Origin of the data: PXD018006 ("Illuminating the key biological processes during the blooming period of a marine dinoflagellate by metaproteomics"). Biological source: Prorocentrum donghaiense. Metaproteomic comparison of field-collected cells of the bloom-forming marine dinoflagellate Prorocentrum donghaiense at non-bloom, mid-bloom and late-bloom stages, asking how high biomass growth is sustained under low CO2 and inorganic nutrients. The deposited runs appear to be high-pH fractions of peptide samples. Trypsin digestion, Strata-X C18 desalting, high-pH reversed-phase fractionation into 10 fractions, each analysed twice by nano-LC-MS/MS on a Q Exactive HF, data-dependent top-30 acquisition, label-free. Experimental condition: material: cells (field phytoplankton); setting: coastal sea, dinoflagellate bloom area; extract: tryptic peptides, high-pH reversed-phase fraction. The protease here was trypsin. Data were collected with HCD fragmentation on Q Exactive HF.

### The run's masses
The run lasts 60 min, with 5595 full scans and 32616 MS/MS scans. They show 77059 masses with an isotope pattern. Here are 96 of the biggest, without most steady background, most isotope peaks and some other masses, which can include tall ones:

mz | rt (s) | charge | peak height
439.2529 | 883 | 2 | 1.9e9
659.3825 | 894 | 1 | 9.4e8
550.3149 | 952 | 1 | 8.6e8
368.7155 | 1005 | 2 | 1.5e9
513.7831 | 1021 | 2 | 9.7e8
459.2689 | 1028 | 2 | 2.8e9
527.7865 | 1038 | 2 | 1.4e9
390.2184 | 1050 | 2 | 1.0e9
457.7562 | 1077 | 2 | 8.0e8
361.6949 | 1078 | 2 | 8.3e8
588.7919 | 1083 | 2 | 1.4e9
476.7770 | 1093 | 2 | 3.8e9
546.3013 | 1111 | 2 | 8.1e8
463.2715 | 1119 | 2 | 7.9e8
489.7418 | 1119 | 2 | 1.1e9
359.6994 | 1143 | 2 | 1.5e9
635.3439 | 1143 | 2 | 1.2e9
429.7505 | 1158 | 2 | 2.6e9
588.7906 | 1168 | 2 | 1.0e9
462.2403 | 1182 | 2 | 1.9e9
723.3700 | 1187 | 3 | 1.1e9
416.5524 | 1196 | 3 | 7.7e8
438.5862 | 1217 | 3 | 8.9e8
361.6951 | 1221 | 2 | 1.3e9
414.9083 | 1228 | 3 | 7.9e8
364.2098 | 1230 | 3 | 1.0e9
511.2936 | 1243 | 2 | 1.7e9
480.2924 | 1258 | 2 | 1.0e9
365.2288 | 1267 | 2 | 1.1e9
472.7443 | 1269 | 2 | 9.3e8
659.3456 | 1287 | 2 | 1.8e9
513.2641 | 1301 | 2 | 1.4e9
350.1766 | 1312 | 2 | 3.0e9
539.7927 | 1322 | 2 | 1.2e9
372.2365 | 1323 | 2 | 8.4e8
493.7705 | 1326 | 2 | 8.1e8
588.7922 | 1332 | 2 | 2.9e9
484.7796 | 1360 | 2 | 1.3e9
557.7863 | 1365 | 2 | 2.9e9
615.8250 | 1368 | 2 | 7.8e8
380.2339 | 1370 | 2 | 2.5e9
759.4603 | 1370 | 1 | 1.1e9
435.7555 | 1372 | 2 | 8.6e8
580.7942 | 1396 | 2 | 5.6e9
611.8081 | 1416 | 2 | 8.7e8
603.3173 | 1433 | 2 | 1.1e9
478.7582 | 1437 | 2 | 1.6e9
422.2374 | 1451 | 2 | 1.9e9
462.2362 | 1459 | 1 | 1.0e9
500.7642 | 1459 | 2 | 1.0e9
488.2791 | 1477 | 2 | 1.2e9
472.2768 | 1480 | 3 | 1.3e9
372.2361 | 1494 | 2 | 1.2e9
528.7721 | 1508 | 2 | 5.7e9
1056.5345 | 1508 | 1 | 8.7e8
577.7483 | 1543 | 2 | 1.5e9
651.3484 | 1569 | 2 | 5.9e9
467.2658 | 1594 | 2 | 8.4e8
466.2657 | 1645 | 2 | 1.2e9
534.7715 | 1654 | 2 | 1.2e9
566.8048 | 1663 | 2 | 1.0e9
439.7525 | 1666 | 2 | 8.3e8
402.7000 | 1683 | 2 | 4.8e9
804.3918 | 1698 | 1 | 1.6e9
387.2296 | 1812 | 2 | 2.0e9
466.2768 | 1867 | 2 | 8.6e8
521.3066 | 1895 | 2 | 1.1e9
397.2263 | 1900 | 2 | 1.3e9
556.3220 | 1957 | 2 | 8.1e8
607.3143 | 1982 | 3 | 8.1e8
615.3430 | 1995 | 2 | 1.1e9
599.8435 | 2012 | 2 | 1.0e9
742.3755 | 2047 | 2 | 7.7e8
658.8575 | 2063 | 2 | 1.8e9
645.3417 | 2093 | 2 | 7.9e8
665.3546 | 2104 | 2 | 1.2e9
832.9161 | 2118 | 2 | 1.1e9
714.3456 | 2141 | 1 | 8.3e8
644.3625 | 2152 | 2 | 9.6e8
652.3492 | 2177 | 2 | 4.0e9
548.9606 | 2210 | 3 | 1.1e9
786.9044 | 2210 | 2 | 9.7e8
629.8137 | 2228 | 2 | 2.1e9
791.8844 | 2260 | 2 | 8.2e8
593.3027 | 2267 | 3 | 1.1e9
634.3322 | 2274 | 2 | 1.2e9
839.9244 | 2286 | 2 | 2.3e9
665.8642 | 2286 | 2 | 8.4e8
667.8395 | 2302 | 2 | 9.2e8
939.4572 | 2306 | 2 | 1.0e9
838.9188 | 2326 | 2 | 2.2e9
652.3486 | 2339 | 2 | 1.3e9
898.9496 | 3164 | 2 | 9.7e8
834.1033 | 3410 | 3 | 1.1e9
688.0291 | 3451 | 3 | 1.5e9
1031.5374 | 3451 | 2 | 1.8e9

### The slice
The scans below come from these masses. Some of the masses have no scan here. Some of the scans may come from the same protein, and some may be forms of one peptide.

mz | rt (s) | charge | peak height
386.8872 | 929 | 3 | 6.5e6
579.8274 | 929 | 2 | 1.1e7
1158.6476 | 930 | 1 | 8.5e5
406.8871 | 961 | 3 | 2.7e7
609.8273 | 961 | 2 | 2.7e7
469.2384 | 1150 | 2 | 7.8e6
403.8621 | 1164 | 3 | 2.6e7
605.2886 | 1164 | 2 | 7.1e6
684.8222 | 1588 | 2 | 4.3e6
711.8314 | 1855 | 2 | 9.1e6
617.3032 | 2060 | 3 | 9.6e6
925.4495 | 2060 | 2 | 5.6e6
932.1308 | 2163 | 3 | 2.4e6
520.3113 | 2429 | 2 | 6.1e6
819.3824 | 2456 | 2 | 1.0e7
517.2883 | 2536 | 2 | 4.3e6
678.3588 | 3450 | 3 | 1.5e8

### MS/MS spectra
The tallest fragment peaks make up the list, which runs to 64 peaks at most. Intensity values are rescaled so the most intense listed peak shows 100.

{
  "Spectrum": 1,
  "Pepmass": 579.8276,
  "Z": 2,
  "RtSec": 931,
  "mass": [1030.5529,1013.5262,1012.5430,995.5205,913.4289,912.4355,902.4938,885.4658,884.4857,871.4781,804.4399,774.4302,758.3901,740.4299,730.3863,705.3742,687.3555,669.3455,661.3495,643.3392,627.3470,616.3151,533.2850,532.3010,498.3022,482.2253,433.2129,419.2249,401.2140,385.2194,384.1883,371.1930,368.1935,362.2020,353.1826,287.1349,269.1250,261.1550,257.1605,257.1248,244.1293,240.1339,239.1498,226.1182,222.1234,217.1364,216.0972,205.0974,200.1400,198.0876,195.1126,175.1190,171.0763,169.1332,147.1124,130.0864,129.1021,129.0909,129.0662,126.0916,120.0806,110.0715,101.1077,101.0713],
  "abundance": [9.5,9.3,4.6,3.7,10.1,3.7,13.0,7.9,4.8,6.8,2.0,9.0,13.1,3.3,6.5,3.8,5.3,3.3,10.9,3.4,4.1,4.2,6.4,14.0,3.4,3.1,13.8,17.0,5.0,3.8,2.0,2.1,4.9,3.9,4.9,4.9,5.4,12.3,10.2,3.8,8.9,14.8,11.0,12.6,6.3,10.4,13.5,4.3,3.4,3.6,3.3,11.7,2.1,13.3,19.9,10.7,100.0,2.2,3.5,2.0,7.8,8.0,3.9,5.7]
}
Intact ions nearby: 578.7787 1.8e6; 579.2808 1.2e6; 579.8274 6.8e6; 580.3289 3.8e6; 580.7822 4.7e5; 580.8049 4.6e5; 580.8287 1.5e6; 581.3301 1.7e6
Best candidate: KQQIEIGTNK [99%]
Protein: Signal recognition particle subunit SRP72 (PCOR1329_LOCUS83346, A0ABN9Y7X1, Prorocentrum cordatum)
Explained peaks:
129.10	y1-H2O
147.11	y1
419.22	y4
240.13	b2-NH3
216.10	int TN
902.49	y8
261.16	y2
239.15	b2-H2O
661.35	y6
130.09	y1-NH3
257.16	b2
1030.55	y9
1013.53	y9-NH3
774.43	y7
244.13	y2-NH3
885.47	y8-NH3
101.07	imm(Q)
401.21	y4-H2O
353.18	int QIE-H2O
368.19	b3-NH3
884.49	y8-H2O
1012.54	b9
627.35	b5
362.20	y3
101.11	a1
257.12	int QQ
385.22	b3
995.52	b9-NH3
198.09	int TN-H2O
498.30	b4
643.34	y6-H2O
740.43	b6
371.19	int QIE

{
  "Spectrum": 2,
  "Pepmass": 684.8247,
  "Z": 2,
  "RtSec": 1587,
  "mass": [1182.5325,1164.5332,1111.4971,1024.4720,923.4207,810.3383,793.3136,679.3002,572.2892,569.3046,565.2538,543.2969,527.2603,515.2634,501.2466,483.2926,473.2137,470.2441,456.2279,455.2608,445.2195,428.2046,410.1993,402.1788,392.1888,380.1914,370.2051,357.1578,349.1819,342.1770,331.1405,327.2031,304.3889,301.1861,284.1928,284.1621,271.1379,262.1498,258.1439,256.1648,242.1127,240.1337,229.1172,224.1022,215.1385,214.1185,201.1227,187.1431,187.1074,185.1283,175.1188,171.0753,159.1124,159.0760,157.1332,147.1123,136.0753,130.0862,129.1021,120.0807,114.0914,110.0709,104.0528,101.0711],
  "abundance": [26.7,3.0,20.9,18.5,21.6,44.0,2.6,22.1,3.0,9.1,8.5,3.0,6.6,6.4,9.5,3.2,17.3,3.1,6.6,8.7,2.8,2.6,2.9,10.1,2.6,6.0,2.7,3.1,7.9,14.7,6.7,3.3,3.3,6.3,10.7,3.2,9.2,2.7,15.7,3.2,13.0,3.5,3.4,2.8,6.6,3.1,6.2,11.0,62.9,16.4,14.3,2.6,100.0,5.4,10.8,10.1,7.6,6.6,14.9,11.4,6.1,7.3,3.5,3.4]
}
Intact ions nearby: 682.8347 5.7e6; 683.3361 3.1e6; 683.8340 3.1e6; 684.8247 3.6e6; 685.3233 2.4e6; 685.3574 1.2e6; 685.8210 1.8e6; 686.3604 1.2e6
Best candidate: SVASTLMNSESSR [99%]
Protein: Kinesin-like protein (PCOR1329_LOCUS26975, A0ABN9SC91, Prorocentrum cordatum)
Explained peaks:
159.11	a2
187.11	b2
810.34	y7
1182.53	y11
679.30	y6
923.42	y8
1111.50	y10
1024.47	y9
258.14	b3
175.12	y1
187.14	int TL-CO
565.25	y5
349.18	y3
215.14	int TL
159.08	int AS
104.05	imm(M)
240.13	b3-H2O
1164.53	y11-H2O
262.15	y2
793.31	y7-NH3

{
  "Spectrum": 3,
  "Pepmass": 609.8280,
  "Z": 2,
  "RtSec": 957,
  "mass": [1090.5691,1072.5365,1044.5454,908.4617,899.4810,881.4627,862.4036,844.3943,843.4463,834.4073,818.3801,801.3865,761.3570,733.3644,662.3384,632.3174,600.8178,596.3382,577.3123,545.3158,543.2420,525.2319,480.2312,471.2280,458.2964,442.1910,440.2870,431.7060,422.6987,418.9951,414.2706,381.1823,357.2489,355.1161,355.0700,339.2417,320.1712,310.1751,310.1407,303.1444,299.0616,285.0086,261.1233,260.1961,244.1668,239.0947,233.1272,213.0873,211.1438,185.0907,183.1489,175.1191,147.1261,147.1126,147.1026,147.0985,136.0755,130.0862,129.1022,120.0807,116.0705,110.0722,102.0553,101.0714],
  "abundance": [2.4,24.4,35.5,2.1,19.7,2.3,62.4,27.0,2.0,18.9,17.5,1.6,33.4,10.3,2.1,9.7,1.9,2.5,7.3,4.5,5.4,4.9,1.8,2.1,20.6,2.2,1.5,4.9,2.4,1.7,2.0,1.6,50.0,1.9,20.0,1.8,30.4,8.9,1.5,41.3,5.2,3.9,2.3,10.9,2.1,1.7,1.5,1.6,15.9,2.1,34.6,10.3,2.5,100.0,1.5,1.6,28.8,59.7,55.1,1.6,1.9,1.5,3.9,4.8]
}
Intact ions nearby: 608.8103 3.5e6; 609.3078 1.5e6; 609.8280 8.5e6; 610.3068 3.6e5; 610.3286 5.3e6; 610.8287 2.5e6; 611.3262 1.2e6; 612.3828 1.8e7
Best candidate: YRPSQETPIK [90%]
Protein: Amine oxidase (PCOR1329_LOCUS6237, A0ABN9PY27, Prorocentrum cordatum)
Explained peaks:
147.11	y1
862.40	b7
130.09	y1-NH3
129.10	y1-H2O
357.25	y3
303.14	b2-NH3
1044.55	a9
183.15	int PI-CO
761.36	b6
320.17	b2
136.08	imm(Y)
844.39	b7-H2O
1072.54	b9
458.30	y4
899.48	y8
834.41	a7
211.14	int PI
260.20	y2
733.36	a6
632.32	b5
543.24	int PSQET
431.71	b7 2+
101.07	imm(Q)
102.06	imm(E)
422.70	b7-H2O 2+
881.46	y8-H2O
442.19	int PSQE
471.23	b8-H2O 2+
185.09	int PS
600.82	precursor-H2O 2+
480.23	b8 2+
381.18	b6 2+
440.29	y4-H2O

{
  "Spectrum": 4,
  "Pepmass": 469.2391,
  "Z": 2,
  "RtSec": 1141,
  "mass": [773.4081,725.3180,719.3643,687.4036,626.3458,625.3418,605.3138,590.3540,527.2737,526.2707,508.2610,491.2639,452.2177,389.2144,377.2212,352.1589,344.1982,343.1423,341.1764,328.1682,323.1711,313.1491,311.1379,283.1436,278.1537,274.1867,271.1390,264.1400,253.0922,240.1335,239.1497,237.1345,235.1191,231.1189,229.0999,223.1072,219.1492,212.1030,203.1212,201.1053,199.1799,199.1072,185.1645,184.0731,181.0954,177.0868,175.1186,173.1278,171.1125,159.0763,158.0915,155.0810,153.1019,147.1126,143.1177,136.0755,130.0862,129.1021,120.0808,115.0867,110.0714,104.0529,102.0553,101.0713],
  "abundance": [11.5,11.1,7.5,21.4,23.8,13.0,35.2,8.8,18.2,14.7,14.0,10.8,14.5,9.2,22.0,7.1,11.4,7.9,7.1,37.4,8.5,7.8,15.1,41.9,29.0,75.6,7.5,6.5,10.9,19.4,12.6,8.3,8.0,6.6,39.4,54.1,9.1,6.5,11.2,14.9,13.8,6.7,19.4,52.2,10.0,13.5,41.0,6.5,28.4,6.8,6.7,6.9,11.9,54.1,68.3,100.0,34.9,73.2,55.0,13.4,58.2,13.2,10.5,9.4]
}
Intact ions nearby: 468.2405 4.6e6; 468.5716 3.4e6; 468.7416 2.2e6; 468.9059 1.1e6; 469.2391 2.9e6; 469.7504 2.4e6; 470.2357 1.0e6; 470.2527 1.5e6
Best candidate: not identified

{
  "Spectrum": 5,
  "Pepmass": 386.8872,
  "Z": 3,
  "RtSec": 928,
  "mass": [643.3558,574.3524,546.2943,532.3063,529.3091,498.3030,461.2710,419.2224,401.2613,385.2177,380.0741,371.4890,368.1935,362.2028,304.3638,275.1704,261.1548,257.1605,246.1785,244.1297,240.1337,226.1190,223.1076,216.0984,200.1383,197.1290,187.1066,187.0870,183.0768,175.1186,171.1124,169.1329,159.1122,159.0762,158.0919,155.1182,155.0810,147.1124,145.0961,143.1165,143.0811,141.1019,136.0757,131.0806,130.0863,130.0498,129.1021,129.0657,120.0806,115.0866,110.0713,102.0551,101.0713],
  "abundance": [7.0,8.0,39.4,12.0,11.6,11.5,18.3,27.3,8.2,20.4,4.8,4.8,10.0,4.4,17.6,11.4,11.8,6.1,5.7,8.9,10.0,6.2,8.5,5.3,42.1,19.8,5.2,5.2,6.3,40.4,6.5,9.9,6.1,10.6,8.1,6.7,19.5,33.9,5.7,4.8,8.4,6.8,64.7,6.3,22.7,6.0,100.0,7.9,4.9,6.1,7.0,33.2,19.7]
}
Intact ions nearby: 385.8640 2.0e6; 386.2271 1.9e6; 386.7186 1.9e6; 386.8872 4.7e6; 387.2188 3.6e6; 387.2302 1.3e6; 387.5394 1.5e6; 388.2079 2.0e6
Same neutral mass as scan 1, in a different charge state and at about the same time. Recurring here: scan 1's b2, b3, b4, y1, y2, y3 and y4.
Best candidate: KQQIEIGTNK [99%]
Protein: Signal recognition particle subunit SRP72 (PCOR1329_LOCUS83346, A0ABN9Y7X1, Prorocentrum cordatum)
Explained peaks:
129.10	y1-H2O
147.11	y1
102.06	imm(E)
419.22	y4
130.09	y1-NH3
385.22	b3
101.07	imm(Q)
532.31	y5
261.15	y2
498.30	b4
368.19	b3-NH3
240.13	b2-NH3
244.13	y2-NH3
131.08	y2 2+
257.16	b2
120.08	b2-H2O 2+
362.20	y3

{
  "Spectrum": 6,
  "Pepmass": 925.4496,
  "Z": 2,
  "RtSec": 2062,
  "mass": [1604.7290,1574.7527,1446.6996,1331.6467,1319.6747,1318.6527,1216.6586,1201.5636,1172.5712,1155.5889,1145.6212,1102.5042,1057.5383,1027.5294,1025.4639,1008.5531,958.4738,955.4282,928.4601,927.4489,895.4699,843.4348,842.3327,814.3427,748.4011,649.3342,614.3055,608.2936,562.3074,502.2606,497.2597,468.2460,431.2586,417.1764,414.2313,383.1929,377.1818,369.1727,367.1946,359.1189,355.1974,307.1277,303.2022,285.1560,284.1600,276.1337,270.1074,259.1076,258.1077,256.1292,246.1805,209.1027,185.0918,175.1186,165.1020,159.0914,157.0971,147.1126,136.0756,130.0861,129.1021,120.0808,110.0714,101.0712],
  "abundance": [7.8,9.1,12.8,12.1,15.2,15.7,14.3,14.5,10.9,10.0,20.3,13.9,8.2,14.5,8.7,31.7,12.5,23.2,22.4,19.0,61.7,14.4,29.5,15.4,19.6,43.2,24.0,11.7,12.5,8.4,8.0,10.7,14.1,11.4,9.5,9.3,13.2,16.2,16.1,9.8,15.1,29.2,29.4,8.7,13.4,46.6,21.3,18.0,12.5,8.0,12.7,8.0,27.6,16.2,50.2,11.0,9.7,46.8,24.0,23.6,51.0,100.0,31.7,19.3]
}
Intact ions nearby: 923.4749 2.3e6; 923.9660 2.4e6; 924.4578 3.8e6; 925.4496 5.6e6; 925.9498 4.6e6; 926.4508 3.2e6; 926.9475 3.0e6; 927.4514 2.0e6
Best candidate: FQQDDAHIFVSMQGVK [99%]
Protein: threonine--tRNA ligase (PCOR1329_LOCUS68574, A0ABN9WLU0, Prorocentrum cordatum)
Explained peaks:
120.08	imm(F)
895.47	y8
129.10	y1-H2O
147.11	y1
276.13	b2
649.33	y6
110.07	imm(H)
1008.55	y9
842.33	b7
303.20	y3
130.09	y1-NH3
955.43	b8
1145.62	y10
748.40	y7
101.07	imm(Q)
259.11	b2-NH3
814.34	a7
1201.56	b10
1216.66	y11
431.26	y4
1102.50	b9
1446.70	y13
246.18	y2
562.31	y5
359.12	int QDD
157.10	int GV
414.23	y4-NH3
1574.75	y14
285.16	int QGV
209.10	int AH
1604.73	b14

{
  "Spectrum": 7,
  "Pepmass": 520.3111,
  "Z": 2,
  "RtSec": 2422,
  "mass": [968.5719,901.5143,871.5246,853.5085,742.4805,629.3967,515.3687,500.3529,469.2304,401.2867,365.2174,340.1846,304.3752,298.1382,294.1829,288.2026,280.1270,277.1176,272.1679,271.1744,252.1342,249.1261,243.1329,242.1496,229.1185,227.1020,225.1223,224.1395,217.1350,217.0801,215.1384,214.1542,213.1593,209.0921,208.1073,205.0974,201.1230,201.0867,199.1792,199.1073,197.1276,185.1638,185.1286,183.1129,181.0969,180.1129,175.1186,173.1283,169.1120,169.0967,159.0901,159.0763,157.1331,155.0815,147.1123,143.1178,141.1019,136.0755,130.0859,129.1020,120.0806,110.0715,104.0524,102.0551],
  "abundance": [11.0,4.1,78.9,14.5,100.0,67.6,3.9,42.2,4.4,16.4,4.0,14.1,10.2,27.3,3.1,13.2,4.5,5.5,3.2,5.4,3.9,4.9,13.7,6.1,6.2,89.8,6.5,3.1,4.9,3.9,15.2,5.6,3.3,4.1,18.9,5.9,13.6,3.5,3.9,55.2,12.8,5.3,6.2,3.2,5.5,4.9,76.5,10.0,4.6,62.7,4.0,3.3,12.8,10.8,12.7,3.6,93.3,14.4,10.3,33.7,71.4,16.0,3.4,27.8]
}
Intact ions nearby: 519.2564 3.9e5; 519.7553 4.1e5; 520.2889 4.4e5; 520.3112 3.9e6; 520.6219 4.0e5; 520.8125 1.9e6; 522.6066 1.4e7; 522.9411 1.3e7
Best candidate: APELEVLLR [99%]
Protein: Nucleolar complex protein 2 homolog (PCOR1329_LOCUS15344, A0ABN9QWH6, Prorocentrum cordatum)
Explained peaks:
742.48	y6
141.10	a2
227.10	int PE
871.52	y7
175.12	y1
629.40	y5
169.10	b2
199.11	int PE-CO
500.35	y4
102.06	imm(E)
298.14	b3
401.29	y3
215.14	int EL-CO
853.51	y7-H2O
340.18	int PEL
243.13	int EL
201.12	int EV-CO
288.20	y2
968.57	y8
225.12	int EL-H2O
229.12	int EV
271.17	y2-NH3
185.16	int VL-CO
280.13	b3-H2O
469.23	int PELE
209.09	int PE-H2O
213.16	int VL

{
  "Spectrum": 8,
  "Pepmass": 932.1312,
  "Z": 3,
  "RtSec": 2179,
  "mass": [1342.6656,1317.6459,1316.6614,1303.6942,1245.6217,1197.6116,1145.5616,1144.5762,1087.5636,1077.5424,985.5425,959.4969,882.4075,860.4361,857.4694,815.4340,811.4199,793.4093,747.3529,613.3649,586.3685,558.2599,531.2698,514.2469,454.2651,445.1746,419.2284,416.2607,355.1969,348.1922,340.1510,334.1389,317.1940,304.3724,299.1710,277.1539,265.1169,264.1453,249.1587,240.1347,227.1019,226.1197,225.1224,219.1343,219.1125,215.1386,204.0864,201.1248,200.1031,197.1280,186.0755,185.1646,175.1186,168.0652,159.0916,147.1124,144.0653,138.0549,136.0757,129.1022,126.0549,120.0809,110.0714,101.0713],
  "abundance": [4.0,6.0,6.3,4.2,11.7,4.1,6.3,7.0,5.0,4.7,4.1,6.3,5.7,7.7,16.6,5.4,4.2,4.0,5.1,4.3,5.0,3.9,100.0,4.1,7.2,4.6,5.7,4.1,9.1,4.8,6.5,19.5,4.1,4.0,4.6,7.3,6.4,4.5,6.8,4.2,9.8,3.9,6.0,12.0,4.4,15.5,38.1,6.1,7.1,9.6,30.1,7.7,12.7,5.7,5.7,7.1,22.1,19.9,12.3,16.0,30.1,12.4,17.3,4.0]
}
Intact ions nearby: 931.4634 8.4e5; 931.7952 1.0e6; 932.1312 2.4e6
Best candidate: EIDPEKVWSTPGHATGGAVLTDPGAMR selected as M+2 [90%]
Protein: PPPDE domain-containing protein (PCOR1329_LOCUS50375, A0ABN9UPD5, Prorocentrum cordatum)
Explained peaks:
531.27	y5
110.07	imm(H)
215.14	a2
175.12	y1
1245.62	y13
355.20	int PEK
860.44	y8
454.27	int PEKV
1144.58	y12
340.15	b3-H2O
1316.66	y14
959.50	y9
225.12	b2-H2O
159.09	imm(W)
1087.56	y11
811.42	b7
514.25	y5-NH3
793.41	b7-H2O
226.12	int PGA

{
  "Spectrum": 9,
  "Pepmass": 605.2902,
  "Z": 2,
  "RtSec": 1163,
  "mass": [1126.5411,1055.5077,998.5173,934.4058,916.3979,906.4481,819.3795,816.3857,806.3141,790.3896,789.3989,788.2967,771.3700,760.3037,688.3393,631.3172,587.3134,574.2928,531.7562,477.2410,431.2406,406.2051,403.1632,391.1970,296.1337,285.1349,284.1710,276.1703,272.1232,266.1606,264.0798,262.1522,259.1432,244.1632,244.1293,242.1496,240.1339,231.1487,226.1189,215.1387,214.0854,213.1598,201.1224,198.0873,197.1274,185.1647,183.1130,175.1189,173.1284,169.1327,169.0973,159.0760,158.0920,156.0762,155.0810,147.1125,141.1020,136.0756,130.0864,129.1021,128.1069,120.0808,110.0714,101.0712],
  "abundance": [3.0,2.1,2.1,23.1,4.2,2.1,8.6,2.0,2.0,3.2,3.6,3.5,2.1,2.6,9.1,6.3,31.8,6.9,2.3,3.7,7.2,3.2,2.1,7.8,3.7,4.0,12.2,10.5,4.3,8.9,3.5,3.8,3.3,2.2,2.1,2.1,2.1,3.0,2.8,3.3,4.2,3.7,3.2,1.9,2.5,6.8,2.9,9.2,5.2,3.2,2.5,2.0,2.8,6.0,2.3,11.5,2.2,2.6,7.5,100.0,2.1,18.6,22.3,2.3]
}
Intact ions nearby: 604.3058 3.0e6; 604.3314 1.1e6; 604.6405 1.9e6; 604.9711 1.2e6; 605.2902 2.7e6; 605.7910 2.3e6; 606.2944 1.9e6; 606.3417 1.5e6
Best candidate: FKDMGAEFHK [99%]
Protein: lactoylglutathione lyase (PCOR1329_LOCUS42326, A0ABN9TU07, Prorocentrum cordatum)
Explained peaks:
129.10	y1-H2O
934.41	y8
110.07	imm(H)
120.08	imm(F)
284.17	y2
147.11	y1
276.17	b2
688.34	y6
266.16	y2-H2O
819.38	y7
391.20	b3
130.09	y1-NH3
431.24	y3
631.32	y5
916.40	y8-H2O
259.14	b2-NH3
531.76	y9 2+

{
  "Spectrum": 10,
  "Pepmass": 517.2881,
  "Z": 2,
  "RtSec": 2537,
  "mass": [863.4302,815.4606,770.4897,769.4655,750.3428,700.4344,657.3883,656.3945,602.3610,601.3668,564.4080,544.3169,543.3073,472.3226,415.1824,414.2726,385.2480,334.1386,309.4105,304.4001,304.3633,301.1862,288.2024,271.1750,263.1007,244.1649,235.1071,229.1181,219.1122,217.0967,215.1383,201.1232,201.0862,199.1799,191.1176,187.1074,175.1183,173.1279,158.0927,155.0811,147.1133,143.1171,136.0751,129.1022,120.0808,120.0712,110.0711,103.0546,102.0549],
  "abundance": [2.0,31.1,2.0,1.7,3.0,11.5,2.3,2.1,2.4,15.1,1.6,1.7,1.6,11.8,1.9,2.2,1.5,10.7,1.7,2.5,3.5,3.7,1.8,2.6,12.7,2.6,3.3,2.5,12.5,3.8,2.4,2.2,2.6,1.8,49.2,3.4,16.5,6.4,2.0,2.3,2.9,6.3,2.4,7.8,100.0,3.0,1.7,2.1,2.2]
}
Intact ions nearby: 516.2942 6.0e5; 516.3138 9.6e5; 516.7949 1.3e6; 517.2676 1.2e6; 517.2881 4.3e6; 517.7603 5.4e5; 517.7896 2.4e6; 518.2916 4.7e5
Best candidate: AFDVEAIIR [99%]
Protein: Guanylate-binding protein N-terminal domain-containing protein (PCOR1329_LOCUS67093, A0ABN9WKG3, Prorocentrum cordatum)
Explained peaks:
120.08	imm(F)
191.12	a2
815.46	y7
175.12	y1
601.37	y5
263.10	int FD
219.11	b2
472.32	y4
700.43	y6
334.14	b3
301.19	y5 2+
235.11	int FD-CO
271.18	y2-NH3
201.09	int EA
229.12	int VE
201.12	int VE-CO
102.05	imm(E)
158.09	y1-NH3
415.18	int DVEA
288.20	y2

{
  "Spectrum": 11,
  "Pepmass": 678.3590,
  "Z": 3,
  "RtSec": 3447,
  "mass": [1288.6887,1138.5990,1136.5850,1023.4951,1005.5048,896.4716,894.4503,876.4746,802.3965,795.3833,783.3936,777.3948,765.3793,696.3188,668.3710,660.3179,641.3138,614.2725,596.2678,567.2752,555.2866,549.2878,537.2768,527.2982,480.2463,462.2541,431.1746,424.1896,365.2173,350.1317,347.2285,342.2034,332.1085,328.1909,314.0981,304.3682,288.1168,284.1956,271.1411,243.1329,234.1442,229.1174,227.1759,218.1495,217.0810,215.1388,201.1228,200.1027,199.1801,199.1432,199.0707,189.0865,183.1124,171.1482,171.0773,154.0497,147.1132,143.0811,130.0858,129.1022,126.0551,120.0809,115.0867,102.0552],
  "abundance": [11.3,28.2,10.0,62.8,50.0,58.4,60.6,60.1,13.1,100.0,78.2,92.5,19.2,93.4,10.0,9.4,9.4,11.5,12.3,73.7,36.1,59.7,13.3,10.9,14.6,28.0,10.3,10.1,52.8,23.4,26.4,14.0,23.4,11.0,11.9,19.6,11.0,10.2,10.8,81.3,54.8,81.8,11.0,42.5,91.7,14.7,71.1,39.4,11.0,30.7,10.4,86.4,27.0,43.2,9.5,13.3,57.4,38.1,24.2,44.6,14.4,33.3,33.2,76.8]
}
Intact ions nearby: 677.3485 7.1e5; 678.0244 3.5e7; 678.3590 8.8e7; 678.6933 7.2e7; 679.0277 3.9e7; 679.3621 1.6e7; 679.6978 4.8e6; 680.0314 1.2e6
Best candidate: SEAGSSIIGLLEVVESDLSK [99%]
Protein: Biogenesis of lysosome-related organelles complex 1 subunit 5 (PCOR1329_LOCUS70224, A0ABN9WSH9, Prorocentrum cordatum)
Explained peaks:
777.39	y7
217.08	b2
189.09	a2
102.06	imm(E)
876.47	y8
549.29	y5
147.11	y1
234.14	y2
1005.50	y9
129.10	y1-H2O
462.25	y4
347.23	y3
130.09	y1-NH3
332.11	int ESD
342.20	int LEV
802.40	b9
314.10	int ESD-H2O
614.27	b7-H2O
1288.69	y12
288.12	b3
199.07	b2-H2O
431.17	int VESD
284.20	int IIG
660.32	y6-H2O

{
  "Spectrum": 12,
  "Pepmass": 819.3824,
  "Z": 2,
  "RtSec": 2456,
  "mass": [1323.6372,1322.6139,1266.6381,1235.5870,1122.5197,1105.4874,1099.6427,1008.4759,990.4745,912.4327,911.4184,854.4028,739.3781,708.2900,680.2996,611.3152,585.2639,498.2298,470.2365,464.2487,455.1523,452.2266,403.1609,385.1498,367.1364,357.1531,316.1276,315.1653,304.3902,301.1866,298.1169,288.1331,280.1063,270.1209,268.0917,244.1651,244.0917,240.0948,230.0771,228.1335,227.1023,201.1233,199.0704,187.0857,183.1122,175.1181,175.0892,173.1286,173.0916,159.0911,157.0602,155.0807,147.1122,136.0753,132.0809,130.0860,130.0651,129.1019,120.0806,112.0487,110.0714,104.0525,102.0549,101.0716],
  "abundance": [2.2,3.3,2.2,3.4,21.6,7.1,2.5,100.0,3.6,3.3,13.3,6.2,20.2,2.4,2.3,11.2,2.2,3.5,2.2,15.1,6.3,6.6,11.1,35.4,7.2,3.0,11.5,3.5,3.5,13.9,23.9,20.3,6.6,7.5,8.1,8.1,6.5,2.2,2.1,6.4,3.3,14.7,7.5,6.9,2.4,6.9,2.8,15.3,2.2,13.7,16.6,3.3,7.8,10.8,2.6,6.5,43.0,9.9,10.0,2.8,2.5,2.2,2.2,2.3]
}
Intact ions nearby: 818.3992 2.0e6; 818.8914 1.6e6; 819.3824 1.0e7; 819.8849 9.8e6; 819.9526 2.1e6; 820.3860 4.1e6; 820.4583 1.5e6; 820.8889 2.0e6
Best candidate: EWSLNPGDGAFYGPK [99%]
Protein: threonine--tRNA ligase (PCOR1329_LOCUS68574, A0ABN9WLU0, Prorocentrum cordatum)
Explained peaks:
1008.48	y10
385.15	b3-H2O
298.12	b2-H2O
1122.52	y11
288.13	a2
739.38	y7
173.13	int SL-CO
464.25	y4
201.12	int SL
301.19	y3
159.09	imm(W)
911.42	y9
316.13	b2
611.32	y5
403.16	b3
136.08	imm(Y)
120.08	imm(F)
129.10	y1-H2O
244.17	y2
147.11	y1
1105.49	y11-NH3
130.09	y1-NH3
244.09	int DGA
228.13	int LN
854.40	y8
990.47	y10-H2O
315.17	int SLN
498.23	b4-H2O
155.08	int PG
183.11	int SL-H2O
102.05	a1
230.08	int GDG

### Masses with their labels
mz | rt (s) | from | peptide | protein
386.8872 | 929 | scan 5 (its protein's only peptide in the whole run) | KQQIEIGTNK | Signal recognition particle subunit SRP72 (A0ABN9Y7X1) (rests on one peptide)
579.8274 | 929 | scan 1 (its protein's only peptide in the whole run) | KQQIEIGTNK | Signal recognition particle subunit SRP72 (A0ABN9Y7X1) (rests on one peptide)
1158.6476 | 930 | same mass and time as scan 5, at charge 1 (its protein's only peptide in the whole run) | KQQIEIGTNK | Signal recognition particle subunit SRP72 (A0ABN9Y7X1) (rests on one peptide)
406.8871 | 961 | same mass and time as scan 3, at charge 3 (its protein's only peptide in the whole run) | YRPSQETPIK | Amine oxidase (A0ABN9PY27) (rests on one peptide)
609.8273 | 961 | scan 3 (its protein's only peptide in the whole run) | YRPSQETPIK | Amine oxidase (A0ABN9PY27) (rests on one peptide)
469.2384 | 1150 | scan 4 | unknown | -
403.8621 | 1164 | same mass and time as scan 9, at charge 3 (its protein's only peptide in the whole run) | FKDMGAEFHK | lactoylglutathione lyase (A0ABN9TU07) (rests on one peptide)
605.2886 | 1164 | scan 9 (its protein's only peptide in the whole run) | FKDMGAEFHK | lactoylglutathione lyase (A0ABN9TU07) (rests on one peptide)
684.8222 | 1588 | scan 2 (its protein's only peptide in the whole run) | SVASTLMNSESSR | Kinesin-like protein (A0ABN9SC91) (rests on one peptide)
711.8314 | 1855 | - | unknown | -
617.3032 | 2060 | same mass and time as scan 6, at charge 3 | FQQDDAHIFVSMQGVK | threonine--tRNA ligase (A0ABN9WLU0)
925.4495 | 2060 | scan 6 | FQQDDAHIFVSMQGVK | threonine--tRNA ligase (A0ABN9WLU0)
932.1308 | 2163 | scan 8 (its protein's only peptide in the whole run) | EIDPEKVWSTPGHATGGAVLTDPGAMR selected as M+2 | PPPDE domain-containing protein (A0ABN9UPD5) (rests on one peptide)
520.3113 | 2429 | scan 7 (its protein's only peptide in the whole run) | APELEVLLR | Nucleolar complex protein 2 homolog (A0ABN9QWH6) (rests on one peptide)
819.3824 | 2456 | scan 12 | EWSLNPGDGAFYGPK | threonine--tRNA ligase (A0ABN9WLU0)
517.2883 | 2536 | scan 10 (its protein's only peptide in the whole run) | AFDVEAIIR | Guanylate-binding protein N-terminal domain-containing protein (A0ABN9WKG3) (rests on one peptide)
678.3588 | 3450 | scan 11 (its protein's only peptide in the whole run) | SEAGSSIIGLLEVVESDLSK | Biogenesis of lysosome-related organelles complex 1 subunit 5 (A0ABN9WSH9) (rests on one peptide)

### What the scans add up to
- Scans 6 and 12: 2 peptides of threonine--tRNA ligase (PCOR1329_LOCUS68574, A0ABN9WLU0, Prorocentrum cordatum). These scans cover residues 504-519 and 575-589 of its 915 residues.